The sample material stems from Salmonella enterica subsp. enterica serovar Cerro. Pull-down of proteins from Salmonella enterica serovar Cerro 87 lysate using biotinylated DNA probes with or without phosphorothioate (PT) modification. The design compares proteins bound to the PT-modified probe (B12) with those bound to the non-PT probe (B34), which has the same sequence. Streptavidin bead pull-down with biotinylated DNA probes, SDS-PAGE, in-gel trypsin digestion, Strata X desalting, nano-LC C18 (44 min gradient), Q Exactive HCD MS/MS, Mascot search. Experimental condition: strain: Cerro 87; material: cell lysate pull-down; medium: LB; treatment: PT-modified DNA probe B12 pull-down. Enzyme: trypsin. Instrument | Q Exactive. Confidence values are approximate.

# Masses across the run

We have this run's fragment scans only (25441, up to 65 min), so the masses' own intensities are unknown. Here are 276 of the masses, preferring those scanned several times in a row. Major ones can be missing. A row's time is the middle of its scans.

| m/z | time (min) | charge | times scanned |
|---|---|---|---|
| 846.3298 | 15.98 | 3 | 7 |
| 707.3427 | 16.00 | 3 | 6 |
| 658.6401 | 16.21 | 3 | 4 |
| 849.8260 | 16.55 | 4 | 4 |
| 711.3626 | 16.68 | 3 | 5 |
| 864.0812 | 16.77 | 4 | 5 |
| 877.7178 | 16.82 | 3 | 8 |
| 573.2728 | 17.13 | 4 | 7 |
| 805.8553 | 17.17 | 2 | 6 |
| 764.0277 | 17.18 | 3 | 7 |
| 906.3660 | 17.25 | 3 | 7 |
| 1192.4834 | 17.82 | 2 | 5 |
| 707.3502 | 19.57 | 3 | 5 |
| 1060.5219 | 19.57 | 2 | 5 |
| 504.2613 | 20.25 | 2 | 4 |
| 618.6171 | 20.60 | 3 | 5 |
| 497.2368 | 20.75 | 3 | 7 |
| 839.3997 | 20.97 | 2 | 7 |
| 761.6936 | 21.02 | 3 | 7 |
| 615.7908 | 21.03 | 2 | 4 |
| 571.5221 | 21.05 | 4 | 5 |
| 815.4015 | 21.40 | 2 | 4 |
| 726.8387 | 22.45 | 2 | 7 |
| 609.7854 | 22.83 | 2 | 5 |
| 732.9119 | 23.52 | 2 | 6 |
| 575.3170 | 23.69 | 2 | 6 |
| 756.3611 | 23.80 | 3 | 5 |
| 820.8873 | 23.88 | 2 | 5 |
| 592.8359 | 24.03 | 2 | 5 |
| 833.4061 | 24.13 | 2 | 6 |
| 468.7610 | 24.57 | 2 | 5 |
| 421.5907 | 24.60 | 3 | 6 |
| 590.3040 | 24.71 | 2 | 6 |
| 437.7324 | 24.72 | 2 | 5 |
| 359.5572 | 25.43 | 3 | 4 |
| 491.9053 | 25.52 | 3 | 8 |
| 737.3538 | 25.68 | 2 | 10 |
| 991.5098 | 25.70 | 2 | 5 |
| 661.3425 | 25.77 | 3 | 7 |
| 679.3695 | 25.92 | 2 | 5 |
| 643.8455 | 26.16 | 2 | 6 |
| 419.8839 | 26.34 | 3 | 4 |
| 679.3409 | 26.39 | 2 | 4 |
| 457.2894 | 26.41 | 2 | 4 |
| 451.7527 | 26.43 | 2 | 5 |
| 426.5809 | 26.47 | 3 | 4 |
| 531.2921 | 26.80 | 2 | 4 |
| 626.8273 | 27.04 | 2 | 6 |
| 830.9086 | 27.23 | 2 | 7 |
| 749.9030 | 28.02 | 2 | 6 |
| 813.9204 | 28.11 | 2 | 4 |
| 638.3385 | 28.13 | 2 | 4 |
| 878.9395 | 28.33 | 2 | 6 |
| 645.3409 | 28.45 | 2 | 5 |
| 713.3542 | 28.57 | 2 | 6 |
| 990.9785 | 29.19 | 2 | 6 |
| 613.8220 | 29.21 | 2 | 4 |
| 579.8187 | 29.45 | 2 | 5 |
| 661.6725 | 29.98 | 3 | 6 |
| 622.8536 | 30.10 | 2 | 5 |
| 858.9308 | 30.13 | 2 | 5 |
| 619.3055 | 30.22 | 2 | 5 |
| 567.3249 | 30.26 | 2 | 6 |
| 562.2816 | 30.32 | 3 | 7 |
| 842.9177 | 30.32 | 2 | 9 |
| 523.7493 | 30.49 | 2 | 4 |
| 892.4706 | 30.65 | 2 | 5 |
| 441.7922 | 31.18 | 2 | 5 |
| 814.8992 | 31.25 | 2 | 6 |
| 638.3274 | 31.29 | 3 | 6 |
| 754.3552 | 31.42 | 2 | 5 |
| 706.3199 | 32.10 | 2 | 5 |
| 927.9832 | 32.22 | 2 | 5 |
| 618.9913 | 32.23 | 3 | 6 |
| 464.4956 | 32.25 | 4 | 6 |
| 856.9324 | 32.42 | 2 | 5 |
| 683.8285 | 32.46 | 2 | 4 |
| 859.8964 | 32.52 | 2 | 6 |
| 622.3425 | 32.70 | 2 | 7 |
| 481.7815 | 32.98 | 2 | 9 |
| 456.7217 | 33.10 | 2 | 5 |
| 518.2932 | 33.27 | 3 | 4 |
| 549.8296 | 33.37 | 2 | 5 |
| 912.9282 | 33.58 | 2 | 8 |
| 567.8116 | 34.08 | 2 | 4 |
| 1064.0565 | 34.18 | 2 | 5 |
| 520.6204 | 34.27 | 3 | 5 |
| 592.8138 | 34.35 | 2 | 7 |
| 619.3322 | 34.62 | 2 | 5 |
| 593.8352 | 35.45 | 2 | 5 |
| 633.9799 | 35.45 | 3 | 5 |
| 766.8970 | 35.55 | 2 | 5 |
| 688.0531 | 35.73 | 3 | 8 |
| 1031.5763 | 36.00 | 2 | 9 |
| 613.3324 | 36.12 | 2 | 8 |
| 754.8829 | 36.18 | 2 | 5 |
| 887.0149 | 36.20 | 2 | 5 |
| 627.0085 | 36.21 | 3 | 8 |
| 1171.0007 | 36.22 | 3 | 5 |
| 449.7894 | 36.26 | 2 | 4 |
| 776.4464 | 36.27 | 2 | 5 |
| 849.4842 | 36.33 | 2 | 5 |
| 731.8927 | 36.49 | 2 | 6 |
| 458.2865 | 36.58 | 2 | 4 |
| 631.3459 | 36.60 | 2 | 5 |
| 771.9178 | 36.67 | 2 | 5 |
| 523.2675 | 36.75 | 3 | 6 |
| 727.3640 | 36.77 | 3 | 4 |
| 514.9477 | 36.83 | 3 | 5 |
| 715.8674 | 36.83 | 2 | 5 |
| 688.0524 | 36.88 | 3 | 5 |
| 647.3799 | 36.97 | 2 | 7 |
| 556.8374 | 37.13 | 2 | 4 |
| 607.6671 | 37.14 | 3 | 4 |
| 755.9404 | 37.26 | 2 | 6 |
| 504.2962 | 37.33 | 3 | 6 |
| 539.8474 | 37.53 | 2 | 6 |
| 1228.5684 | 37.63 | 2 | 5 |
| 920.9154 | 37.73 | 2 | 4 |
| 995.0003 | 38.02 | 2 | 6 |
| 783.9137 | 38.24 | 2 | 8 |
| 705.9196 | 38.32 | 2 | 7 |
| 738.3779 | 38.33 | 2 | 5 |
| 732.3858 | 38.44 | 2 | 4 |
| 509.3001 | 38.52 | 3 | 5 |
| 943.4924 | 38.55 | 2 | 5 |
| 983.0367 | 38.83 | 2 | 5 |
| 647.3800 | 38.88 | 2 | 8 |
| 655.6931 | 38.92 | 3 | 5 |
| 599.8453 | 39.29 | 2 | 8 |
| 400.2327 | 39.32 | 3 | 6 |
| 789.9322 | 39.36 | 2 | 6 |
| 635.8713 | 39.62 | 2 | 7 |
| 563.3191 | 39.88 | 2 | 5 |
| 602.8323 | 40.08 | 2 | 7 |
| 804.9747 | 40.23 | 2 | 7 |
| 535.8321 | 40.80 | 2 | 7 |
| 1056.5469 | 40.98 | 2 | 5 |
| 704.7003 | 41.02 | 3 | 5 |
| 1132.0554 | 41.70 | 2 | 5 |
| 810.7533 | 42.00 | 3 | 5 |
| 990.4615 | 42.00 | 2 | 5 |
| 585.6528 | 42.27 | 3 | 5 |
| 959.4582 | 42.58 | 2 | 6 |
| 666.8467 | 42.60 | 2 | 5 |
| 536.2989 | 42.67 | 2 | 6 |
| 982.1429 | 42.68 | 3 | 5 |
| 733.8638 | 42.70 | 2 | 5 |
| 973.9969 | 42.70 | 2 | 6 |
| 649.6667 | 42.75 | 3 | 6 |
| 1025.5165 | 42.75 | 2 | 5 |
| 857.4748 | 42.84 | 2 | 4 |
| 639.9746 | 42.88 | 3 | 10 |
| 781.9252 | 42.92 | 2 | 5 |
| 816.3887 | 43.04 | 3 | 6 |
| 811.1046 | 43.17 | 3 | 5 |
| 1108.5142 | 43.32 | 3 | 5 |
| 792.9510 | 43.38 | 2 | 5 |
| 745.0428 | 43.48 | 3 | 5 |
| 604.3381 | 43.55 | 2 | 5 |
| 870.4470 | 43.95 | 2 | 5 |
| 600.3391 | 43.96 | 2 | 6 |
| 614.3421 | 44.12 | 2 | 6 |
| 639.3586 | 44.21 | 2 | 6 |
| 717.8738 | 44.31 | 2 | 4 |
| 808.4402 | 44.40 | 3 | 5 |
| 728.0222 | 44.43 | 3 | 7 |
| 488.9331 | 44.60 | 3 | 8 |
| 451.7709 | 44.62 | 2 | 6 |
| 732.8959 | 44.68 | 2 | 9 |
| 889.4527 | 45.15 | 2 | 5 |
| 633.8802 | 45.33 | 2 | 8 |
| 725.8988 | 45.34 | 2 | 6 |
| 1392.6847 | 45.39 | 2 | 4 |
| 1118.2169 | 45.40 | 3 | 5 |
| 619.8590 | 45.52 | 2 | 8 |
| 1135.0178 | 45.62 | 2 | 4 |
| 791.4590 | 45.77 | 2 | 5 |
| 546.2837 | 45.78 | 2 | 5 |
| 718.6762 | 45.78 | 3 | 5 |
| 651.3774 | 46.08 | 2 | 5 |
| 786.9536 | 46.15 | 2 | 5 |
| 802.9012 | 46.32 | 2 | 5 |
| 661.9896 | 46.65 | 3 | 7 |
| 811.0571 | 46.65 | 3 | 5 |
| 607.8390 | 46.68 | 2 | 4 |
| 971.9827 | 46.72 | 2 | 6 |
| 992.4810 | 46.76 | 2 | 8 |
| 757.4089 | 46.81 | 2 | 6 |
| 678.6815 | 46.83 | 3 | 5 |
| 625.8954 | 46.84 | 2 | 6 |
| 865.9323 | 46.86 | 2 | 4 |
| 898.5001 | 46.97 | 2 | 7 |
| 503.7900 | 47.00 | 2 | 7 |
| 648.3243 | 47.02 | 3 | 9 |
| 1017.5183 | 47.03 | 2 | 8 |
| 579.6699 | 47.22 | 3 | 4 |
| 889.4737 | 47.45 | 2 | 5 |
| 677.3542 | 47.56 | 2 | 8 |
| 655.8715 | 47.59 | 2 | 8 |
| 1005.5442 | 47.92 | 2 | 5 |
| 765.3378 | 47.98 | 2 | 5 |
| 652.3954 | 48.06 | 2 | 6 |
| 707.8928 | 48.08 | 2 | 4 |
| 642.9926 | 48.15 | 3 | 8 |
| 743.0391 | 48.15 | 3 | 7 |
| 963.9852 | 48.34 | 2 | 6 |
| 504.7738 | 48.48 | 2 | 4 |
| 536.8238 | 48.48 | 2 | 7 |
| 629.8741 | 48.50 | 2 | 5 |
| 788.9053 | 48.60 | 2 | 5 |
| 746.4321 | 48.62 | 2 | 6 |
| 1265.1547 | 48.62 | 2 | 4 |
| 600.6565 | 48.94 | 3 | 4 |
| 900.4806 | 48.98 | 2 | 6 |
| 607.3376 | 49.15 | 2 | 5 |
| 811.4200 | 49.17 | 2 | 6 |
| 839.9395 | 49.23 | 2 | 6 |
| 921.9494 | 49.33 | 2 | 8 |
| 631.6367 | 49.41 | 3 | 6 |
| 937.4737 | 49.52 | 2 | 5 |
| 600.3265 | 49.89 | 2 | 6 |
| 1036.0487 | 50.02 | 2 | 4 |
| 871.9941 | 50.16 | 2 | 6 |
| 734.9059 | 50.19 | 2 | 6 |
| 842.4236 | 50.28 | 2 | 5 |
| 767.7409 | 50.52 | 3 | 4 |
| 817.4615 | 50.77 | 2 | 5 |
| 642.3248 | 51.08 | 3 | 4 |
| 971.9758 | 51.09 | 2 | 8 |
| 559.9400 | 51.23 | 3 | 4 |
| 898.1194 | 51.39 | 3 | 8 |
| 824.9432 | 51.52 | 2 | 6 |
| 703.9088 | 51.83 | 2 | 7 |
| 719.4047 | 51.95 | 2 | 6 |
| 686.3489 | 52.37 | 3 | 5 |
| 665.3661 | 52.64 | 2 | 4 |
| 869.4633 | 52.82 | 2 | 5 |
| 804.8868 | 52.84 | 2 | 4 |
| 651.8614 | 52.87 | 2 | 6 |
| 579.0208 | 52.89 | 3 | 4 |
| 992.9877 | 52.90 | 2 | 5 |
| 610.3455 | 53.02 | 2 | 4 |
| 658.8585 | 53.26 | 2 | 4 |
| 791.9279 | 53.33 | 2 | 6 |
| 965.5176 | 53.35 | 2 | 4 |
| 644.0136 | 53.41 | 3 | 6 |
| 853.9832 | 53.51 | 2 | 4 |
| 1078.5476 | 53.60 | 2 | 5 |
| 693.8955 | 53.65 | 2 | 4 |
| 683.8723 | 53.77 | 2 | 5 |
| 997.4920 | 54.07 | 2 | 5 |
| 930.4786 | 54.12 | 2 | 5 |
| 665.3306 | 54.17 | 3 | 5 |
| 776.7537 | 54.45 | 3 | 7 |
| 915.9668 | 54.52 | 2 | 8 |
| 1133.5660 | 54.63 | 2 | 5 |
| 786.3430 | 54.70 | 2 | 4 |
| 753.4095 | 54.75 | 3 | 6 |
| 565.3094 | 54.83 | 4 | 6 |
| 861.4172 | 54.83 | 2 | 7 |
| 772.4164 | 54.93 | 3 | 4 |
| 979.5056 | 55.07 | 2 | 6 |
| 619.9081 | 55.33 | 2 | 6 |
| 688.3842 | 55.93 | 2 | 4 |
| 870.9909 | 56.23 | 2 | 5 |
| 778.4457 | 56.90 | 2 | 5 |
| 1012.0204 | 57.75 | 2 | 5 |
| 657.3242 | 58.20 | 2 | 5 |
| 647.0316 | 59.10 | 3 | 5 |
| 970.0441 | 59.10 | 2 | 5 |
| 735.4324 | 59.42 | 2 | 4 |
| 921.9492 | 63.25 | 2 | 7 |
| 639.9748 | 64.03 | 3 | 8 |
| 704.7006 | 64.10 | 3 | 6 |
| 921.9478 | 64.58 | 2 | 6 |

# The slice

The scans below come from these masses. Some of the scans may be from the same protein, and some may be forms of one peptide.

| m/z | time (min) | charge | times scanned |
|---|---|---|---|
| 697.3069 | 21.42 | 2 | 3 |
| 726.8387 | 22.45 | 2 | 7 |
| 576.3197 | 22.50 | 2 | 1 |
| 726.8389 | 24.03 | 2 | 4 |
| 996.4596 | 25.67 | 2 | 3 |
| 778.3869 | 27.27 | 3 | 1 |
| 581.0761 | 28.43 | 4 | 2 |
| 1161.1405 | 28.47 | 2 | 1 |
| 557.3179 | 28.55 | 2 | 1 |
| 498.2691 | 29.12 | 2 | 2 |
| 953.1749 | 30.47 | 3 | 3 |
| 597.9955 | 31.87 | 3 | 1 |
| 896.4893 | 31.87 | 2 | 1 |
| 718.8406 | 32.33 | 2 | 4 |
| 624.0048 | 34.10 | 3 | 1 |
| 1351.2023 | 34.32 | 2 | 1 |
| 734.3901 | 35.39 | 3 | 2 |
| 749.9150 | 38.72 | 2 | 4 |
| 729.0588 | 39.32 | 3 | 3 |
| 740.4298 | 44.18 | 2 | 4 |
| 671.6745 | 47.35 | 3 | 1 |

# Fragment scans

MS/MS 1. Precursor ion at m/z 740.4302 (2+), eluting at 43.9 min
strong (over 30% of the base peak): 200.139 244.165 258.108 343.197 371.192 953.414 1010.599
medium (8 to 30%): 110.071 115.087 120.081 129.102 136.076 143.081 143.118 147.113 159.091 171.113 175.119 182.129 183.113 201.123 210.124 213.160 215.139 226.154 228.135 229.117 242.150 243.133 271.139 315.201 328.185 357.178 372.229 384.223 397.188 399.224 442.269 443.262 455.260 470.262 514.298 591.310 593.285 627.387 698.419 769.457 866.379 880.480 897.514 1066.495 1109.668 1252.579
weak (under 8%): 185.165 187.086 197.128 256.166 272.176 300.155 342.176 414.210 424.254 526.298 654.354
Peak annotations: y1 +K = 147.11, y2 +P = 244.17, y3 +A = 315.20, y5 +AG = 443.26, y6 +A = 514.30, y7 +I = 627.39, y8 +A = 698.42, y9 +A = 769.46, y10 +Q = 897.51, y11 +L = 1010.60, y12 +V = 1109.67, b2 +AA = 143.08, b3 +D = 258.11, b4 +I = 371.19, b5 +V = 470.26, y1-H2O = 129.10, y2-H2O = 226.15, y10-NH3 = 880.48, a2 = 115.09, a4 = 343.20, int IV-CO = 185.17, int DI-CO = 201.12, int IV = 213.16, int DI = 229.12, int LQ = 242.15, int AAI = 256.17, int QAA = 271.14, int ADI = 300.16, int DIV = 328.19, int LQAA = 384.22, int ADIV = 399.22
Leading candidate: AADIVLQAAIAAGAPK
Certainty: 0.99
Source protein: Aldehyde-alcohol dehydrogenase (adhE, A0A2T9QFM1)
Probably co-isolated: QVWLSSADWMTR, 2+, precursor 740.36. Ions: y1 = 175.12, b2 = 228.14, b3 = 414.21, y4 = 593.29, y7 = 866.38, y8 = 953.41, y9 = 1066.50, y10 = 1252.58

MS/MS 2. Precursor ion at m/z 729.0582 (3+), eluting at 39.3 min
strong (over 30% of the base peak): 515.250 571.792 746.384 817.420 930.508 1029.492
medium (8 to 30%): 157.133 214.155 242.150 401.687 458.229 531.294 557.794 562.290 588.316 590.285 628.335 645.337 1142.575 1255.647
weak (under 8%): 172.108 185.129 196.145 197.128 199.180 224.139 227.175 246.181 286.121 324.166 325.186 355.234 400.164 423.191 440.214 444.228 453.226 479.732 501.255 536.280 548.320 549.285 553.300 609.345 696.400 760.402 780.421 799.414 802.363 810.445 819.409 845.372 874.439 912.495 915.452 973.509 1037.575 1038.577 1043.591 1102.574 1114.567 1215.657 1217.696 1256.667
Peak annotations: y2 +VK = 246.18, y5 +PGM = 531.29, y6 +G = 588.32, y7 +G = 645.34, y8 +T = 746.38, y9 +A = 817.42, y10 +L = 930.51, y11 +I = 1043.59, b2 +AL = 185.13, b4 +MH = 453.23, b5 +H = 590.29, b7 +PD = 802.36, b7 2+ = 401.69, b8 +I = 915.45, b8 2+ = 458.23, b9 +N = 1029.49, b9 2+ = 515.25, b10 +L = 1142.58, b10 2+ = 571.79, b11 +I = 1255.65, b11 2+ = 628.34, y10-H2O = 912.50, a2 = 157.13, a5 = 562.29, int LI-CO = 199.18, int LI = 227.18, int PGM = 286.12, int PDIN = 440.21, int PDINL = 553.30
Leading candidate: ALMHHPDINLILATGGPGMVK
Certainty: 0.99
Source protein: Aldehyde-alcohol dehydrogenase (adhE, A0A2T9QFM1)

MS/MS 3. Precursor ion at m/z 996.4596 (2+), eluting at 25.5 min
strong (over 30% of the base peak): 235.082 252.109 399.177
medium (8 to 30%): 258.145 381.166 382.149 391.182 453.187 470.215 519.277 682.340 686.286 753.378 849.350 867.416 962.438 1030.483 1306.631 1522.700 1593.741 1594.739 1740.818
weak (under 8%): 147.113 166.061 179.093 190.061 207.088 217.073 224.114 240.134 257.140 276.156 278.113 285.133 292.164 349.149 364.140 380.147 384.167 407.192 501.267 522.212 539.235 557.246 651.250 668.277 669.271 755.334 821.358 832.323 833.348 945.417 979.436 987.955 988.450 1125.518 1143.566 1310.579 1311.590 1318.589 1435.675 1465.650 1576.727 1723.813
Peak annotations: y1 +K = 147.11, y2 +E = 276.16, y3 +D = 391.18, y4 +K = 519.28, y5 +Y = 682.34, y6 +A = 753.38, y7 +N = 867.42, y8 +Y = 1030.48, y9 +I = 1143.57, y10 +Y = 1306.63, y11 +E = 1435.68, y12 +S = 1522.70, y13 +A = 1593.74, y14 +F = 1740.82, b2 +NH = 252.11, b3 +F = 399.18, b4 +A = 470.22, b5 +S = 557.25, b6 +E = 686.29, b7 +Y = 849.35, b8 +I = 962.44, b11 +YNA = 1310.58, y2-H2O = 258.15, y4-H2O = 501.27, y13-NH3 = 1576.73, b2-NH3 = 235.08, b3-H2O = 381.17, b3-NH3 = 382.15, b4-NH3 = 453.19, b5-H2O = 539.24, b6-H2O = 668.28, b7-NH3 = 832.32, b8-NH3 = 945.42, a2 = 224.11, a7 = 821.36, precursor-NH3 2+ = 987.96, int HF-CO = 257.14, int YN = 278.11, int HF = 285.13, int YK = 292.16, int YNA = 349.15, int SEY = 380.15, int YKD = 407.19, precursor-NH3 2+ iso1 = 988.45, b11 iso1 = 1311.59, y13 iso1 = 1594.74
Leading candidate: NHFASEYIYNAYKDEK
Certainty: 0.99
Source protein: Aldehyde-alcohol dehydrogenase (adhE, A0A2T9QFM1)

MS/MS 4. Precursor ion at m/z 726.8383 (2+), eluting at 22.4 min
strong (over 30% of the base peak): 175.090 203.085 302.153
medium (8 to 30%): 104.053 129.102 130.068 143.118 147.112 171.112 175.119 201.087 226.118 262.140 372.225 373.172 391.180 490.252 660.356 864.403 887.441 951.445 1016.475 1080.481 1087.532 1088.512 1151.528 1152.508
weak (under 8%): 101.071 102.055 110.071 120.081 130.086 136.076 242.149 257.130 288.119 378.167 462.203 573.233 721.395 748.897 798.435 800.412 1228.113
Peak annotations: y1 +K = 147.11, y2 +D = 262.14, y3 +E = 391.18, y4 +V = 490.25, y6 +GI = 660.36, y9 +SGM[Oxidation] = 951.45, y10 +E = 1080.48, y11 +A = 1151.53, b2 +MA = 203.09, b3 +V = 302.15, y1-H2O = 129.10, y1-NH3 = 130.09, y3-H2O = 373.17, y8-CH4SO = 800.41, y9-CH4SO = 887.44, y11-CH4SO = 1087.53, a2 = 175.09, int AV-CO = 143.12, int AV = 171.11, int AE = 201.09, int AVA = 242.15, int AES = 288.12, Imm-E = 102.06, Imm-M = 104.05
Leading candidate: MAVAESGM[Oxidation]GIVEDK
Certainty: 0.99
Source protein: Aldehyde-alcohol dehydrogenase (adhE, A0A2T9QFM1)

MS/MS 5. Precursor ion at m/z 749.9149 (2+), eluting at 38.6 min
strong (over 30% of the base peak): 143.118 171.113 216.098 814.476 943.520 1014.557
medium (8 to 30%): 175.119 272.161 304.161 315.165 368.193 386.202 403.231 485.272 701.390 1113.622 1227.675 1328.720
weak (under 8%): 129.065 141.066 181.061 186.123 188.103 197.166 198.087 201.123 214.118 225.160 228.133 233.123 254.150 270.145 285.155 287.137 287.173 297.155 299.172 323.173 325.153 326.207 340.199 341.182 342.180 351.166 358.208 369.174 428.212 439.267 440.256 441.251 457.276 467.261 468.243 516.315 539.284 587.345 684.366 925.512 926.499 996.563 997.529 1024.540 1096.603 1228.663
Peak annotations: y1 +R = 175.12, y2 +E = 304.16, y3 +V = 403.23, y4 +L = 516.32, y5 +A = 587.35, y6 +N = 701.39, y7 +L = 814.48, y8 +E = 943.52, y9 +A = 1014.56, y10 +V = 1113.62, y11 +N = 1227.68, y12 +T = 1328.72, b2 +AV = 171.11, b3 +T = 272.16, b4 +N = 386.20, b5 +V = 485.27, b11 = 1096.60, y2-NH3 = 287.14, y6-NH3 = 684.37, y8-H2O = 925.51, y8-NH3 = 926.50, y9-NH3 = 997.53, b3-H2O = 254.15, b4-H2O = 368.19, b4-NH3 = 369.17, b5-H2O = 467.26, b5-NH3 = 468.24, b6-NH3 = 539.28, a2 = 143.12, a4 = 358.21, a5 = 457.28, int NV-CO = 186.12, int TN-CO = 188.10, int TN-H2O = 198.09, int VT = 201.12, int NV = 214.12, int TN = 216.10, int LN = 228.13, int NVA = 285.16, int VTN-H2O = 297.16, int LNA = 299.17, int VTN = 315.17, int AELN = 428.21
Leading candidate: AVTNVAELNALVER
Certainty: 0.99
Source protein: Aldehyde-alcohol dehydrogenase (adhE, A0A2T9QFM1)

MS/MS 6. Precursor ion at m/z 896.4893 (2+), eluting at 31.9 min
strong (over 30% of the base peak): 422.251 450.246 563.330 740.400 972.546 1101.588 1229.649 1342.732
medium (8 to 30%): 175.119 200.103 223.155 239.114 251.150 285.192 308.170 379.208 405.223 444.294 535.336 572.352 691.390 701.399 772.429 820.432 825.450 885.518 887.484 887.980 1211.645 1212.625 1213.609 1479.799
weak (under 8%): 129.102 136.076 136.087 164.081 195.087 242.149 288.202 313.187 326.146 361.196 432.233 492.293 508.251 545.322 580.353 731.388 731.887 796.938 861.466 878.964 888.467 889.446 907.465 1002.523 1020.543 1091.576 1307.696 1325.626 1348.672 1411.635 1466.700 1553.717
Peak annotations: y1 +R = 175.12, y2 +L = 288.20, y4 +GV = 444.29, y5 +Q = 572.35, y6 +E = 701.40, y7 +A = 772.43, y8 +I = 885.52, y9 +S = 972.55, y10 +E = 1101.59, y11 +Q = 1229.65, y12 +L = 1342.73, y13 +H = 1479.80, y13 2+ = 740.40, y14 2+ +L = 796.94, y15 2+ +G = 825.45, b3 +AAG = 200.10, b4 +L = 313.19, b5 +H = 450.25, b6 +L = 563.33, b7 +Q = 691.39, b8 +E = 820.43, b9 +S = 907.47, b10 +I = 1020.54, b11 +A = 1091.58, b13 +EQ = 1348.67, y11-H2O = 1211.65, y11-NH3 = 1212.63, y13-H2O 2+ = 731.39, y13-NH3 2+ = 731.89, b5-H2O = 432.23, b6-H2O = 545.32, b9-H2O = 889.45, a4 = 285.19, a5 = 422.25, a6 = 535.34, precursor-H2O 2+ = 887.48, precursor-NH3 2+ = 887.98, int LH-CO = 223.16, int LQ = 242.15, int LH = 251.15, int GLH = 308.17, int HLQ = 379.21, int LHLQ = 492.29, int HLQE = 508.25
Leading candidate: AAGLHLQESIAEQGVLR
Certainty: 0.99
Source protein: Succinate dehydrogenase flavoprotein subunit (sdhA, Q8ZQU3)

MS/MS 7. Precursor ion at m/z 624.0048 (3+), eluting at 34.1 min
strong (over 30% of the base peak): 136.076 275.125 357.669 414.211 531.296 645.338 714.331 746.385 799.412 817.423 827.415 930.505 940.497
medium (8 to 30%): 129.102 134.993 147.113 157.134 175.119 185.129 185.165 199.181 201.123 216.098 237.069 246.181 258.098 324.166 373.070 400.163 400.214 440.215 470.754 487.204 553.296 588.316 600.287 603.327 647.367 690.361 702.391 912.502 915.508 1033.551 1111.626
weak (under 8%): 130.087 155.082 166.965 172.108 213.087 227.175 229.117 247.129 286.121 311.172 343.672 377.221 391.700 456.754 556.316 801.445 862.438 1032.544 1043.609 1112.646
Against scan 2, the neutral mass is about 315.16 Da lighter. The peaks in common include scan 2's y2, y5, y6, y7, y8, y9 and y10. Moved by the same mass, divided by the ion's charge: that scan's b5 to 275.13 (b2 here), b7 to 487.20 (b4 here), b8 to 600.29 (b5 here), b9 to 714.33 (b6 here), b9 2+ to 357.67 (b6 2+ here).
Peak annotations: y1 +K = 147.11, y2 +V = 246.18, y3 +M = 377.22, y5 +PG = 531.30, y6 +G = 588.32, y7 +G = 645.34, y8 +T = 746.39, y9 +A = 817.42, y10 +L = 930.51, b2 +HH = 275.13, b4 +PD = 487.20, b5 +I = 600.29, b6 +N = 714.33, b6 2+ = 357.67, b7 +L = 827.42, b7 2+ = 414.21, b8 +I = 940.50, b8 2+ = 470.75, y1-H2O = 129.10, y1-NH3 = 130.09, y9-H2O = 799.41, y9-H2O 2+ = 400.21, y10-H2O = 912.50, y10-H2O 2+ = 456.75, a2 = 247.13, int GP = 155.08, int LA-CO = 157.13, int LA = 185.13, int LI-CO = 199.18, int DI-CO = 201.12, int PD = 213.09, int TGG = 216.10, int LI = 227.18, int DI = 229.12, int PGM = 286.12, int PDIN = 440.22, int PDINL = 553.30
Leading candidate: HHPDINLILATGGPGMVK
Certainty: 0.99
Source protein: Aldehyde-alcohol dehydrogenase (adhE, A0A2T9QFM1)

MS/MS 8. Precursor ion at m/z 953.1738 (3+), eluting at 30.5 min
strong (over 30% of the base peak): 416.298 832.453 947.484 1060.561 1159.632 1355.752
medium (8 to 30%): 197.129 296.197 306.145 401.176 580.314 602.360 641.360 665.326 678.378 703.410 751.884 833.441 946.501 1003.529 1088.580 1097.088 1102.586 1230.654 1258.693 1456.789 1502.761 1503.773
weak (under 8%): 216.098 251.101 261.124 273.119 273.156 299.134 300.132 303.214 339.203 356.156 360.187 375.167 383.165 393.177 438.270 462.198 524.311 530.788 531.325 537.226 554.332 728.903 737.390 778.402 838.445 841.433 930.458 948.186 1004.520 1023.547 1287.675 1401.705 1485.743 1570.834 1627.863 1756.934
Peak annotations: y2 +KR = 303.21, y3 +I = 416.30, y4 +D = 531.33, y5 +A = 602.36, y6 +T = 703.41, y7 +E = 832.45, y8 +D = 947.48, y9 +I = 1060.56, y9 2+ = 530.79, y11 +VV = 1258.69, y12 +P = 1355.75, y12 2+ = 678.38, y13 +T = 1456.79, y13 2+ = 728.90, y14 +N = 1570.83, y15 +G = 1627.86, y22 2+ = 1097.09, b3 +AAY = 306.15, b4 +S = 393.18, b6 +SG = 537.23, b7 +K = 665.33, b10 +PAI = 946.50, b11 +G = 1003.53, b12 +V = 1102.59, b13 +G = 1159.63, b13 2+ = 580.31, b14 +A = 1230.65, b15 +G = 1287.68, b16 +N = 1401.71, b17 +T = 1502.76, b17 2+ = 751.88, y8-NH3 = 930.46, y22-NH3 2+ = 1088.58, b4-H2O = 375.17, b5-H2O = 462.20, b17-NH3 = 1485.74, b19-NH3 2+ = 841.43, b22-H2O 2+ = 1004.52, int PV = 197.13, int NT = 216.10, int YS = 251.10, int GNT = 273.12, int SGK = 273.16, int PVV = 296.20, int GAGN = 300.13, int PAIG = 339.20, int SSGK = 360.19, int PAIGV = 438.27, int PVVID = 524.31, b17 iso1 = 1503.77
Leading candidate: AAYSSGKPAIGVGAGNTPVVIDETADIKR
Certainty: 0.99
Source protein: Aldehyde-alcohol dehydrogenase (adhE, A0A2T9QFM1)

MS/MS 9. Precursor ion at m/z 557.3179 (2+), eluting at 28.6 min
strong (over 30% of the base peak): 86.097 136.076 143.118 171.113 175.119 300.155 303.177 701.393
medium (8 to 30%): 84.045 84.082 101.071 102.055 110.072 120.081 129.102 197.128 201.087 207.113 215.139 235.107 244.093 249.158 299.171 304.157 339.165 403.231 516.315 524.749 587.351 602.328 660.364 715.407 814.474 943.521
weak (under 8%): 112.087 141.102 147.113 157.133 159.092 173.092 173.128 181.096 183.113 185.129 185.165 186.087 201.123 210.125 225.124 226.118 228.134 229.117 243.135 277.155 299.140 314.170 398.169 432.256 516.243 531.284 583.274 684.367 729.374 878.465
Relative to scan 5, this peptide measures about 385.19 Da lighter. Shared peaks include that scan's y1, y3, y4, y5, y6, y7 and y8.
Peak annotations: y1 +R = 175.12, y3 +VE = 403.23, y4 +L = 516.32, y5 +A = 587.35, y6 +N = 701.39, y7 +L = 814.47, y8 +E = 943.52, b2 +VA = 171.11, b3 +E = 300.16, y6-NH3 = 684.37, a2 = 143.12, int AL-CO = 157.13, int AE-CO = 173.09, int AL = 185.13, int NA = 186.09, int AE = 201.09, int VE-CO = 201.12, int EL-CO = 215.14, int EL-H2O = 225.12, int LN = 228.13, int VE = 229.12, int EL = 243.14, int LNA = 299.17, int AEL = 314.17, Imm-E-H2O = 84.05, Imm-L/I = 86.10, Imm-E = 102.06, Imm-R-NH3 = 112.09
Leading candidate: VAELNALVER
Certainty: 0.99
Source protein: Aldehyde-alcohol dehydrogenase (adhE, A0A2T9QFM1)

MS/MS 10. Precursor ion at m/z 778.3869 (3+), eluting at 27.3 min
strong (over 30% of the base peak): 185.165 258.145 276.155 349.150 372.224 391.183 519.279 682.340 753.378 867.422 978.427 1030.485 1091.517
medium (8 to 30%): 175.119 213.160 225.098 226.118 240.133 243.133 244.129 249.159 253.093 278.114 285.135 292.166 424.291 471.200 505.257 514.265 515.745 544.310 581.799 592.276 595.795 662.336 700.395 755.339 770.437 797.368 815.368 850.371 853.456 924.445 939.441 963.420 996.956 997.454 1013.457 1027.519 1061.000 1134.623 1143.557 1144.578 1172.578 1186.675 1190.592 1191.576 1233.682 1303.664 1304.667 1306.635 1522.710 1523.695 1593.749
Compared with scan 3, the neutral mass is about 341.23 Da heavier. Recurring here: that scan's y5, y6, y7, y8, y9, y10, y12 and y13. Moved by the same mass: scan 3's b6 to 1027.52 (b9 here), b7 to 1190.59 (b10 here), b8 to 1303.66 (b11 here).
Peak annotations: y2 +EK = 276.16, y3 +D = 391.18, y4 +K = 519.28, y5 +Y = 682.34, y6 +A = 753.38, y7 +N = 867.42, y8 +Y = 1030.49, y8 2+ = 515.75, y9 +I = 1143.56, y10 +Y = 1306.64, y12 +SE = 1522.71, y13 +A = 1593.75, y13 2+ = 797.37, y15 2+ +HF = 939.44, y16 2+ +N[Deamidated] = 996.96, y17 2+ +K = 1061.00, b2 +VI = 213.16, b9 = 1027.52, b9 2+ = 514.27, b10 +Y = 1190.59, b10 2+ = 595.80, b11 +I = 1303.66, y2-H2O = 258.15, y8-NH3 = 1013.46, b9-H2O 2+ = 505.26, b10-H2O = 1172.58, a2 = 185.17, int N[Deamidated]H-CO = 225.10, int KN[Deamidated] = 244.13, int N[Deamidated]H = 253.09, int YN = 278.11, int HF = 285.14, int YK = 292.17, int YNA = 349.15, int N[Deamidated]HFA = 471.20, y16 2+ iso1 = 997.45, b11 iso1 = 1304.67
Leading candidate: VIKN[Deamidated]HFASEYIYNAYKDEK
Certainty: 0.98
Source protein: Aldehyde-alcohol dehydrogenase (adhE, A0A2T9QFM1)

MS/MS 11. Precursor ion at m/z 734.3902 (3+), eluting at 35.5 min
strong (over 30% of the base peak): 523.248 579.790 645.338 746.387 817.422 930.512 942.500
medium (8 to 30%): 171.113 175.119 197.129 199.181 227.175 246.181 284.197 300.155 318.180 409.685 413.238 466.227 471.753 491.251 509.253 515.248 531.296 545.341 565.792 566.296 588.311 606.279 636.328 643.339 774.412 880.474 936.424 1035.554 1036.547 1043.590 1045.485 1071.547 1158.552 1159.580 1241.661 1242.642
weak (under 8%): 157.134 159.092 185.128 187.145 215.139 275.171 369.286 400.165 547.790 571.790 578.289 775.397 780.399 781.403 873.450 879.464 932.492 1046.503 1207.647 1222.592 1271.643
Against scan 2, the neutral mass is about 16.00 Da heavier. The peaks in common include scan 2's y2, y5, y6, y7, y8, y9, y10 and y11. Shifted by that mass, divided by the ion's charge: scan 2's b5 to 606.28, b7 2+ to 409.69, b8 2+ to 466.23, b9 to 1045.49, b9 2+ to 523.25.
Peak annotations: y2 +VK = 246.18, y5 +PGM = 531.30, y6 +G = 588.31, y7 +G = 645.34, y8 +T = 746.39, y9 +A = 817.42, y10 +L = 930.51, y11 +I = 1043.59, b2 +AL = 185.13, b5 +M[Oxidation]HH = 606.28, b7 2+ +PD = 409.69, b8 2+ +I = 466.23, b9 +N = 1045.49, b9 2+ = 523.25, b10 2+ +L = 579.79, b11 +I = 1271.64, b11 2+ = 636.33, a2 = 157.13, a5 = 578.29, int LI-CO = 199.18, int LI = 227.18
Leading candidate: ALM[Oxidation]HHPDINLILATGGPGMVK
Certainty: 0.65
Also possible: ALMH[Oxidation]HPDINLILATGGPGMVK (confidence 0.15); ALMHH[Oxidation]PDINLILATGGPGMVK (confidence 0.15)
Too few site-determining ions to place the modification firmly.
Source protein: Aldehyde-alcohol dehydrogenase (adhE, A0A2T9QFM1)

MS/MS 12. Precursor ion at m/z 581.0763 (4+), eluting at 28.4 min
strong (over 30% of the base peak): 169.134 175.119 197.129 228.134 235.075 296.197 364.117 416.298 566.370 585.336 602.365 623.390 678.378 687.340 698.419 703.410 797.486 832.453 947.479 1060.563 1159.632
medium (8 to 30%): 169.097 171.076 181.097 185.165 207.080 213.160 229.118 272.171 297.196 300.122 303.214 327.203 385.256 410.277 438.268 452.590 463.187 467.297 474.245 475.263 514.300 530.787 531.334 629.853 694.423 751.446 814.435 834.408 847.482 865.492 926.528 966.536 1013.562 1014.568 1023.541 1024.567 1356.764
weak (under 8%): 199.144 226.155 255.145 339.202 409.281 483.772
Against scan 8, the neutral mass is about 536.22 Da lighter. The peaks in common include scan 8's y3, y5, y6, y7, y8, y9, y9 2+ and y12 2+. Shifted by that mass: that scan's b10 to 410.28 (b4 here), b11 to 467.30 (b5 here), b12 to 566.37 (b6 here), b14 to 694.42 (b8 here), b15 to 751.45 (b9 here).
Peak annotations: y1 +R = 175.12, y2 +K = 303.21, y3 +I = 416.30, y5 +AD = 602.37, y6 +T = 703.41, y7 +E = 832.45, y8 +D = 947.48, y8 2+ = 474.25, y9 +I = 1060.56, y9 2+ = 530.79, y10 +V = 1159.63, y11 2+ +V = 629.85, y12 2+ +P = 678.38, y12 3+ = 452.59, y15 2+ +GNT = 814.44, b2 +KP = 226.16, b3 +A = 297.20, b4 +I = 410.28, b5 +G = 467.30, b6 +V = 566.37, b7 +G = 623.39, b8 +A = 694.42, b9 +G = 751.45, b10 +N = 865.49, b11 +T = 966.54, b11 2+ = 483.77, y4-NH3 = 514.30, y5-NH3 = 585.34, b4-NH3 2+ = 197.13, b8-NH3 2+ = 339.20, b10-H2O = 847.48, b11-NH3 2+ = 475.26, int PA = 169.10, int VI-CO = 185.17, int VV = 199.14, int VI = 213.16, int VGA = 228.13, int ID = 229.12, int PVV = 296.20, int IGVG = 327.20, int PVVI = 409.28, int PAIGV = 438.27
Leading candidate: KPAIGVGAGNTPVVIDETADIKR
Certainty: 0.99
Source protein: Aldehyde-alcohol dehydrogenase (adhE, A0A2T9QFM1)

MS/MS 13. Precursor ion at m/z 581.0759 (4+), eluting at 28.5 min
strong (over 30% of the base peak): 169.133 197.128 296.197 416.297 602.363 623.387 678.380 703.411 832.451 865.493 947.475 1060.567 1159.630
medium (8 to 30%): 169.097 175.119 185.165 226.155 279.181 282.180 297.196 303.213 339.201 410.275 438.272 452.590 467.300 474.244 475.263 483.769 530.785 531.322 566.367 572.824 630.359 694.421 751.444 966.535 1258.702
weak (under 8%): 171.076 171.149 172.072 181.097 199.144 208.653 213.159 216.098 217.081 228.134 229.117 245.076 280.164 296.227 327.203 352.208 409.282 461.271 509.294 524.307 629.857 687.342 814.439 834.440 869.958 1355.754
Same precursor as scan 12 and at about the same time. Shared peaks include scan 12's y8 2+, y9, y9 2+, y10, y11 2+, y12 2+, y12 3+ and y15 2+.
Peak annotations: y1 +R = 175.12, y2 +K = 303.21, y3 +I = 416.30, y3 2+ = 208.65, y4 +D = 531.32, y5 +A = 602.36, y6 +T = 703.41, y6 2+ = 352.21, y7 +E = 832.45, y8 +D = 947.48, y8 2+ = 474.24, y9 +I = 1060.57, y9 2+ = 530.79, y10 +V = 1159.63, y11 +V = 1258.70, y11 2+ = 629.86, y12 +P = 1355.75, y12 2+ = 678.38, y12 3+ = 452.59, y15 2+ +GNT = 814.44, b2 +KP = 226.16, b3 +A = 297.20, b4 +I = 410.28, b5 +G = 467.30, b6 +V = 566.37, b7 +G = 623.39, b8 +A = 694.42, b9 +G = 751.44, b10 +N = 865.49, b11 +T = 966.54, b11 2+ = 483.77, y17-NH3 2+ = 869.96, b3-H2O = 279.18, b3-NH3 = 280.16, b4-NH3 2+ = 197.13, b8-NH3 2+ = 339.20, b11-NH3 2+ = 475.26, b13-H2O 2+ = 572.82, int PA = 169.10, int VV-CO = 171.15, int GN = 172.07, int VI-CO = 185.17, int VV = 199.14, int VI = 213.16, int NT = 216.10, int DE-CO = 217.08, int VGA = 228.13, int ID = 229.12, int DE = 245.08, int PAI = 282.18, int PVV = 296.20, int IGVG = 327.20, int PVVI = 409.28, int PAIGV = 438.27, int PVVID = 524.31
Leading candidate: KPAIGVGAGNTPVVIDETADIKR
Certainty: 0.99
Source protein: Aldehyde-alcohol dehydrogenase (adhE, A0A2T9QFM1)

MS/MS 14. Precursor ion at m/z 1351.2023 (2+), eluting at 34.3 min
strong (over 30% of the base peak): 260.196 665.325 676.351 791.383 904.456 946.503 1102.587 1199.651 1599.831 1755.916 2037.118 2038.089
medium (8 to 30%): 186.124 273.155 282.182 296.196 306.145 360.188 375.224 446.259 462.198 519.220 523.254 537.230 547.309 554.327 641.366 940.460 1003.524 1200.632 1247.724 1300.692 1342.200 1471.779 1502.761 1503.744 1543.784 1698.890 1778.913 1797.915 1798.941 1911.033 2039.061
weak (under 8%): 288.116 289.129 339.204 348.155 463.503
Against scan 8, this peptide measures about 156.11 Da lighter. Shared peaks include scan 8's b3, b6, b7, b10, b11, b12 and b17. Shifted by that mass: scan 8's y3 to 260.20 (y2 here), y4 to 375.22 (y3 here), y5 to 446.26 (y4 here), y6 to 547.31 (y5 here), y7 to 676.35 (y6 here).
Peak annotations: y2 +IK = 260.20, y3 +D = 375.22, y4 +A = 446.26, y5 +T = 547.31, y6 +E = 676.35, y7 +D = 791.38, y8 +I = 904.46, y11 +PVV = 1199.65, y12 +T = 1300.69, y14 +GN = 1471.78, y18 = 1755.92, y21 +PAI = 2037.12, b3 +AAY = 306.15, b6 +SSG = 537.23, b7 +K = 665.33, b10 +PAI = 946.50, b11 +G = 1003.52, b12 +V = 1102.59, b17 = 1502.76, b18 +P = 1599.83, b19 +V = 1698.89, b21 +VI = 1911.03, b5-H2O = 462.20, b6-H2O = 519.22, precursor-H2O 2+ = 1342.20, int GK = 186.12, int SGK = 273.16, int PAI = 282.18, int PVV = 296.20, int PAIG = 339.20, int SSGK = 360.19
Leading candidate: AAYSSGKPAIGVGAGNTPVVIDETADIK
Certainty: 0.99
Source protein: Aldehyde-alcohol dehydrogenase (adhE, A0A2T9QFM1)

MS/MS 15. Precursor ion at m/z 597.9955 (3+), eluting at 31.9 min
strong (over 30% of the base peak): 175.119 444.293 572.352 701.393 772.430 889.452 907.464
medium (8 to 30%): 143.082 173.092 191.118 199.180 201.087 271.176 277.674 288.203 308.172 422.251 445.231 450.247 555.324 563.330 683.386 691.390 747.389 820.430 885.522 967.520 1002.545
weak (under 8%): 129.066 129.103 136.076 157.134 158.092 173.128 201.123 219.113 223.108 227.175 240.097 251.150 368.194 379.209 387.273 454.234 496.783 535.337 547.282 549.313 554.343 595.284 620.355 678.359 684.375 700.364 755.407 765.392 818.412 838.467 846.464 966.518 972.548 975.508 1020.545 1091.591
Same neutral mass as scan 6, in a different charge state and at about the same time. The peaks in common include scan 6's y1, y2, y4, y5, y6, y7, y8 and y9.
Peak annotations: y1 +R = 175.12, y2 +L = 288.20, y3 +V = 387.27, y4 +G = 444.29, y5 +Q = 572.35, y6 +E = 701.39, y7 +A = 772.43, y8 +I = 885.52, y9 +S = 972.55, b2 +AA = 143.08, b5 +GLH = 450.25, b6 +L = 563.33, b7 +Q = 691.39, b8 +E = 820.43, b9 +S = 907.46, b9 2+ = 454.23, b10 +I = 1020.55, b11 +A = 1091.59, y1-NH3 = 158.09, y2-NH3 = 271.18, y5-NH3 = 555.32, y6-H2O = 683.39, y6-NH3 = 684.38, y7-NH3 = 755.41, b9-H2O = 889.45, b9-H2O 2+ = 445.23, b10-H2O = 1002.55, a5 = 422.25, a6 = 535.34, int AG = 129.07, int AE-CO = 173.09, int SI-CO = 173.13, int AE = 201.09, int SI = 201.12, int LH = 251.15, int GLH = 308.17, int HLQ = 379.21
Leading candidate: AAGLHLQESIAEQGVLR
Certainty: 0.99
Source protein: Succinate dehydrogenase flavoprotein subunit (sdhA, Q8ZQU3)

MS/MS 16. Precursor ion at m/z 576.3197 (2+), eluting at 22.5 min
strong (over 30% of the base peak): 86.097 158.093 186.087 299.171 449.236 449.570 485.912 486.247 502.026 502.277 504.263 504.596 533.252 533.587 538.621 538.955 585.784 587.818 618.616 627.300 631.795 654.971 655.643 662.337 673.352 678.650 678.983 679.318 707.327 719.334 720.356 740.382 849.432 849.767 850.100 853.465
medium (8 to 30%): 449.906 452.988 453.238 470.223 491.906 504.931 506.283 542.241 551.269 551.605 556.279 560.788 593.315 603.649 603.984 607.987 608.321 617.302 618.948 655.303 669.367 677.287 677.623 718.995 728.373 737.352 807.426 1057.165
Peak annotations: y4 = 506.28, y5 +S = 593.32, y6 +F = 740.38, y7 +I = 853.47, b2 +NA = 186.09, b3 +I = 299.17, a2 = 158.09, Imm-L/I = 86.10
Leading candidate: NAIIFSPHPR
Certainty: 0.99
Source protein: Aldehyde-alcohol dehydrogenase (adhE, A0A2T9QFM1)

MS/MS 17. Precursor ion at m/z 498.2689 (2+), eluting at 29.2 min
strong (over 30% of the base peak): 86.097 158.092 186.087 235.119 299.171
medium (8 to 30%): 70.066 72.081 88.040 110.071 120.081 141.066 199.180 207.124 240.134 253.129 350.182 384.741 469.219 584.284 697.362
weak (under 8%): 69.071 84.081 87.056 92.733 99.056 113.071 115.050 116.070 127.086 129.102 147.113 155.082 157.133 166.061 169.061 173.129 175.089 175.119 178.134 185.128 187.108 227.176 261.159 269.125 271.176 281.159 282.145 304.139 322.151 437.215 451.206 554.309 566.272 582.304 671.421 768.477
Relative to scan 16, this peptide measures about 156.10 Da lighter. Recurring here: that scan's b2 and b3. Shifted by that mass: that scan's y4 to 350.18 (y3 here), y5 to 437.22 (y4 here), y6 to 584.28 (y5 here), y7 to 697.36 (y6 here).
Peak annotations: y1 +P = 116.07, y2 +H = 253.13, y3 +P = 350.18, y4 +S = 437.22, y5 +F = 584.28, y6 +I = 697.36, b2 +NA = 186.09, b3 +I = 299.17, y2-H2O = 235.12, y5-H2O = 566.27, b2-NH3 = 169.06, b3-H2O = 281.16, b3-NH3 = 282.15, a1 = 87.06, a2 = 158.09, a3 = 271.18, int AI-CO = 157.13, int AI = 185.13, int II-CO = 199.18, int II = 227.18, int IF = 261.16, int SPH-H2O = 304.14, int SPH = 322.15, int FSPH = 469.22, Imm-P = 70.07, Imm-L/I = 86.10, Imm-H = 110.07, Imm-F = 120.08
Leading candidate: NAIIFSPHP
Certainty: 0.99
Source protein: Aldehyde-alcohol dehydrogenase (adhE, A0A2T9QFM1)

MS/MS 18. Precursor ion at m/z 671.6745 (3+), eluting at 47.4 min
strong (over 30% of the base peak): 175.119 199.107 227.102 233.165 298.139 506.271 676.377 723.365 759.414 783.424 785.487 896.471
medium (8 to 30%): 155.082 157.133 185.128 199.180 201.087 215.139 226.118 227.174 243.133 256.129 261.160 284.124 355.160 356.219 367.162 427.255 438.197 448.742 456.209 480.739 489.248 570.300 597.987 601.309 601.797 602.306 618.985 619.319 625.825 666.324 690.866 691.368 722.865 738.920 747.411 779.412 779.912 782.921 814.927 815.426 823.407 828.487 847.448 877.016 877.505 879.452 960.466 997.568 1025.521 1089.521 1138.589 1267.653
Peak annotations: y1 +R = 175.12, y4 +PFS = 506.27, y6 +GL = 676.38, y7 +M[Oxidation] = 823.41, y8 +H = 960.47, y8 2+ = 480.74, y9 +E = 1089.52, y10 2+ +L = 601.80, y11 2+ +E = 666.32, y12 2+ +L = 722.87, y13 2+ +I = 779.41, y14 2+ +A = 814.93, y15 2+ +E = 879.45, y16 3+ +P = 618.99, b3 +TGP = 256.13, b5 +EA = 456.21, y4-NH3 = 489.25, y7-CH4SO = 759.41, y8-CH4SO = 896.47, y8-CH4SO 2+ = 448.74, y9-CH4SO = 1025.52, y12-CH4SO 2+ = 690.87, y13-CH4SO 2+ = 747.41, y14-CH4SO 2+ = 782.92, y15-CH4SO 2+ = 847.45, b4-H2O = 367.16, b5-H2O = 438.20, int GPE = 284.12, int PEA = 298.14, int GPEA = 355.16, int ILE = 356.22, int EAIL = 427.26, y16 3+ iso1 = 619.32, y12-CH4SO 2+ iso1 = 691.37, y12 2+ iso1 = 723.37, y13 2+ iso1 = 779.91, y14-CH4SO 2+ iso1 = 783.42, y14 2+ iso1 = 815.43
Leading candidate: TGPEAILELEHM[Oxidation]GLPFSR
Certainty: 0.99
Source protein: Succinate dehydrogenase flavoprotein subunit (sdhA, Q8ZQU3)

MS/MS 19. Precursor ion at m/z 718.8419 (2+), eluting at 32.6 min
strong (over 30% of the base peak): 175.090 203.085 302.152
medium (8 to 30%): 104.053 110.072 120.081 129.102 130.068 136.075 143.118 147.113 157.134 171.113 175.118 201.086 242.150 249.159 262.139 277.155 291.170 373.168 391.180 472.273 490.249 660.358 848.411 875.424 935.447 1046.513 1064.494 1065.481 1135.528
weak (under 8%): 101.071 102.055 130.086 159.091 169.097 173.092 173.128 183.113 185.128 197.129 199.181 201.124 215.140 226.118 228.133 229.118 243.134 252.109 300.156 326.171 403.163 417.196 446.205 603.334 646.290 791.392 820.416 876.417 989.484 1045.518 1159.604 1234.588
Against scan 4, the neutral mass is about 15.99 Da lighter. The peaks in common include that scan's b2, b3, y1, y2, y3, y4 and y6. Shifted by that mass: scan 4's y9 to 935.45, y10 to 1064.49, y11 to 1135.53.
Peak annotations: y1 +K = 147.11, y2 +D = 262.14, y3 +E = 391.18, y4 +V = 490.25, y5 +I = 603.33, y6 +G = 660.36, y7 +M = 791.39, y8 +G = 848.41, y9 +S = 935.45, y10 +E = 1064.49, y11 +A = 1135.53, y12 +V = 1234.59, b2 +MA = 203.09, b3 +V = 302.15, b7 = 646.29, b11 = 1046.51, y1-H2O = 129.10, y1-NH3 = 130.09, y3-H2O = 373.17, a2 = 175.09, int AV-CO = 143.12, int AV = 171.11, int AE-CO = 173.09, int AE = 201.09, int VE-CO = 201.12, int VE = 229.12, int AVA = 242.15, int VAE = 300.16, Imm-E = 102.06, Imm-M = 104.05
Leading candidate: MAVAESGMGIVEDK
Certainty: 0.99
Source protein: Aldehyde-alcohol dehydrogenase (adhE, A0A2T9QFM1)

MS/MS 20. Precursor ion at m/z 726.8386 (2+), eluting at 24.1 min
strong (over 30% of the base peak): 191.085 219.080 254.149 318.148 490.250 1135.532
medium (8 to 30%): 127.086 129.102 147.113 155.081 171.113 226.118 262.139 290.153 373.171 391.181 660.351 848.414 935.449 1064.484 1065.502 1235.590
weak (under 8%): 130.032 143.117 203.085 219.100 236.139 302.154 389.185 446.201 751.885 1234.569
The same precursor as scan 4, but 2 min later. A modification may sit on another residue here, which would move the fragments between the two sites. Recurring here: scan 4's y1, y2, y3, y4 and y6.
Peak annotations: y1 +K = 147.11, y2 +D = 262.14, y3 +E = 391.18, y4 +V = 490.25, y6 +GI = 660.35, y8 +GM = 848.41, y9 +S = 935.45, y10 +E = 1064.48, y11 +A = 1135.53, b2 +M[Oxidation]A = 219.08, b3 +V = 318.15, b4 +A = 389.19, y1-H2O = 129.10, y3-H2O = 373.17, b2-CH4SO = 155.08, b3-CH4SO = 254.15, a2 = 191.09, a3 = 290.15, int AV-CO = 143.12, int AV = 171.11, int MGI = 302.15
Leading candidate: M[Oxidation]AVAESGMGIVEDK
Certainty: 0.99
Source protein: Aldehyde-alcohol dehydrogenase (adhE, A0A2T9QFM1)

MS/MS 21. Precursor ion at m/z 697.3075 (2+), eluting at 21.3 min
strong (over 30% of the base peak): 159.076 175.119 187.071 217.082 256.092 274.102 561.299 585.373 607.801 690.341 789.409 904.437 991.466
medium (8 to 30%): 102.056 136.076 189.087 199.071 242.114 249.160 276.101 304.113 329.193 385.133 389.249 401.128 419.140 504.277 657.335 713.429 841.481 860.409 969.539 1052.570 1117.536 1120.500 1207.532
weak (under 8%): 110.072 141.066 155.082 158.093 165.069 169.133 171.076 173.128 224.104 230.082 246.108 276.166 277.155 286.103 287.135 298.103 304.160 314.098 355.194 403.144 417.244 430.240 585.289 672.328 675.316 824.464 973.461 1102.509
Peak annotations: y1 +R = 175.12, y2 +E = 304.16, y3 +L = 417.24, y4 +S = 504.28, y5 +G = 561.30, y6 +E = 690.34, y7 +V = 789.41, y8 +D = 904.44, y9 +S = 991.47, y10 +E = 1120.50, y11 +S = 1207.53, b2 +DA = 187.07, b3 +S = 274.10, b4 +E = 403.14, y1-NH3 = 158.09, y2-NH3 = 287.14, y6-H2O = 672.33, y9-H2O = 973.46, y10-H2O = 1102.51, b3-H2O = 256.09, b4-H2O = 385.13, a2 = 159.08, a3 = 246.11, int SE-CO = 189.09, int SE-H2O = 199.07, int SE = 217.08, int SES-H2O = 286.10, int SES = 304.11, int SESD = 419.14, Imm-E = 102.06
Leading candidate: DASESDVEGSLER
Certainty: 0.99
Source protein: Succinate dehydrogenase flavoprotein subunit (sdhA, Q8ZQU3)

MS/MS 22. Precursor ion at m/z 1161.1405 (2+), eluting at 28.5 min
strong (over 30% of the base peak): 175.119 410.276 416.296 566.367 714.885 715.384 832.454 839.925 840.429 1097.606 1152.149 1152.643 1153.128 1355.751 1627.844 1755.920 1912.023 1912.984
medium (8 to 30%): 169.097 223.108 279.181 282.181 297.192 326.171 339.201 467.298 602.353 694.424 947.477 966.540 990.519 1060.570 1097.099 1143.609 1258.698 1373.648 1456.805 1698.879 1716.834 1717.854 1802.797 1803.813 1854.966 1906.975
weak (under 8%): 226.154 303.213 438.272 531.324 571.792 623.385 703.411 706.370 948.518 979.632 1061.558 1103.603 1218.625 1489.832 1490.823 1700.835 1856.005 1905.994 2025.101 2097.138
The same neutral mass as scan 13, in a different charge state and at about the same time. The peaks in common include that scan's y4, y5, y6, y7, y8, y9, y11 and y12.
Peak annotations: y1 +R = 175.12, y2 +K = 303.21, y3 +I = 416.30, y4 +D = 531.32, y5 +A = 602.35, y6 +T = 703.41, y7 +E = 832.45, y8 +D = 947.48, y9 +I = 1060.57, y11 +VV = 1258.70, y12 +P = 1355.75, y13 +T = 1456.81, y15 +GN = 1627.84, y16 +A = 1698.88, y17 +G = 1755.92, y18 +V = 1854.97, y19 +G = 1912.02, y20 +I = 2025.10, y22 2+ +PA = 1097.10, b2 +KP = 226.15, b3 +A = 297.19, b4 +I = 410.28, b5 +G = 467.30, b6 +V = 566.37, b7 +G = 623.39, b8 +A = 694.42, b11 +GNT = 966.54, b16 = 1489.83, b20 = 1905.99, b3-H2O = 279.18, b11-H2O = 948.52, precursor-H2O 2+ = 1152.15, precursor-NH3 2+ = 1152.64, int PA = 169.10, int PAI = 282.18, int PAIG = 339.20, int PAIGV = 438.27, y22 2+ iso1 = 1097.61, b16 iso1 = 1490.82
Leading candidate: KPAIGVGAGNTPVVIDETADIKR
Certainty: 0.99
Source protein: Aldehyde-alcohol dehydrogenase (adhE, A0A2T9QFM1)

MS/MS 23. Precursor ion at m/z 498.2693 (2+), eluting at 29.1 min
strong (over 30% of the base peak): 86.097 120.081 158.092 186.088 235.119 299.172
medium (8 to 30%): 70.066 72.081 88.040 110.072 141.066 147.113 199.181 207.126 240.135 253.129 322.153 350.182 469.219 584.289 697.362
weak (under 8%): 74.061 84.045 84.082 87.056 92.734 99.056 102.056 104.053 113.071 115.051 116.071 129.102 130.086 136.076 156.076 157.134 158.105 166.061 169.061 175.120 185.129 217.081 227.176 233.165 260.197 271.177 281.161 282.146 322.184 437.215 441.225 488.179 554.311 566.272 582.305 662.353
The same precursor as scan 17 and at about the same time. The peaks in common include scan 17's b2, b3, y1, y2, y3, y4, y5 and y6.
Peak annotations: y1 +P = 116.07, y2 +H = 253.13, y3 +P = 350.18, y4 +S = 437.22, y5 +F = 584.29, y6 +I = 697.36, b2 +NA = 186.09, b3 +I = 299.17, y2-H2O = 235.12, y5-H2O = 566.27, b2-NH3 = 169.06, b3-H2O = 281.16, b3-NH3 = 282.15, a1 = 87.06, a2 = 158.09, a3 = 271.18, int AI-CO = 157.13, int AI = 185.13, int II-CO = 199.18, int II = 227.18, int SPH = 322.15, int FSPH = 469.22, Imm-P = 70.07, Imm-L/I = 86.10, Imm-H = 110.07, Imm-F = 120.08
Leading candidate: NAIIFSPHP
Certainty: 0.99
Source protein: Aldehyde-alcohol dehydrogenase (adhE, A0A2T9QFM1)

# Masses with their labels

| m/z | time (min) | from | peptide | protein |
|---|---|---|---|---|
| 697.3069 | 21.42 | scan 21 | DASESDVEGSLER | sdhA |
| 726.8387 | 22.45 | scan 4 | MAVAESGM[Oxidation]GIVEDK | adhE |
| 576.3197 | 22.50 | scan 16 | NAIIFSPHPR | adhE |
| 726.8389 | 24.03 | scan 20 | M[Oxidation]AVAESGMGIVEDK | adhE |
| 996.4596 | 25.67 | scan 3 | NHFASEYIYNAYKDEK | adhE |
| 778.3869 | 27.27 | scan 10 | VIKN[Deamidated]HFASEYIYNAYKDEK | adhE |
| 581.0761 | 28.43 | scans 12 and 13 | KPAIGVGAGNTPVVIDETADIKR | adhE |
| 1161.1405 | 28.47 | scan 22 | KPAIGVGAGNTPVVIDETADIKR | adhE |
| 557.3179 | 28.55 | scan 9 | VAELNALVER | adhE |
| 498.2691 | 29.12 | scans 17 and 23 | NAIIFSPHP | adhE |
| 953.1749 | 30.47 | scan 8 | AAYSSGKPAIGVGAGNTPVVIDETADIKR | adhE |
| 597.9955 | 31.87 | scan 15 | AAGLHLQESIAEQGVLR | sdhA |
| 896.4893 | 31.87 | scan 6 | AAGLHLQESIAEQGVLR | sdhA |
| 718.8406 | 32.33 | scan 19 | MAVAESGMGIVEDK | adhE |
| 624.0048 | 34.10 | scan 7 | HHPDINLILATGGPGMVK | adhE |
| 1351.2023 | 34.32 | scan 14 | AAYSSGKPAIGVGAGNTPVVIDETADIK | adhE |
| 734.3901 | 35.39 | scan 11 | ALM[Oxidation]HHPDINLILATGGPGMVK (site uncertain) | adhE |
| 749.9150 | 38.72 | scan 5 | AVTNVAELNALVER | adhE |
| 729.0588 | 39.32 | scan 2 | ALMHHPDINLILATGGPGMVK | adhE |
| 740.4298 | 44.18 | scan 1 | AADIVLQAAIAAGAPK | adhE |
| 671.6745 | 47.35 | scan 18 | TGPEAILELEHM[Oxidation]GLPFSR | sdhA |

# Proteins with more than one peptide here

- Scans 1, 2, 3, 4, 5, 7, 8, 9, 10, 11, 12, 13, 14, 16, 17, 19, 20, 22 and 23: 13 peptides of Aldehyde-alcohol dehydrogenase (adhE, A0A2T9QFM1). These scans cover residues 2-15, 52-84, 132-141, 149-164 and 180-229 of its 892 residues.
- Scans 6, 15, 18 and 21: 3 peptides of Succinate dehydrogenase flavoprotein subunit (sdhA, Q8ZQU3). These scans cover residues 91-108 and 414-443 of its 588 residues.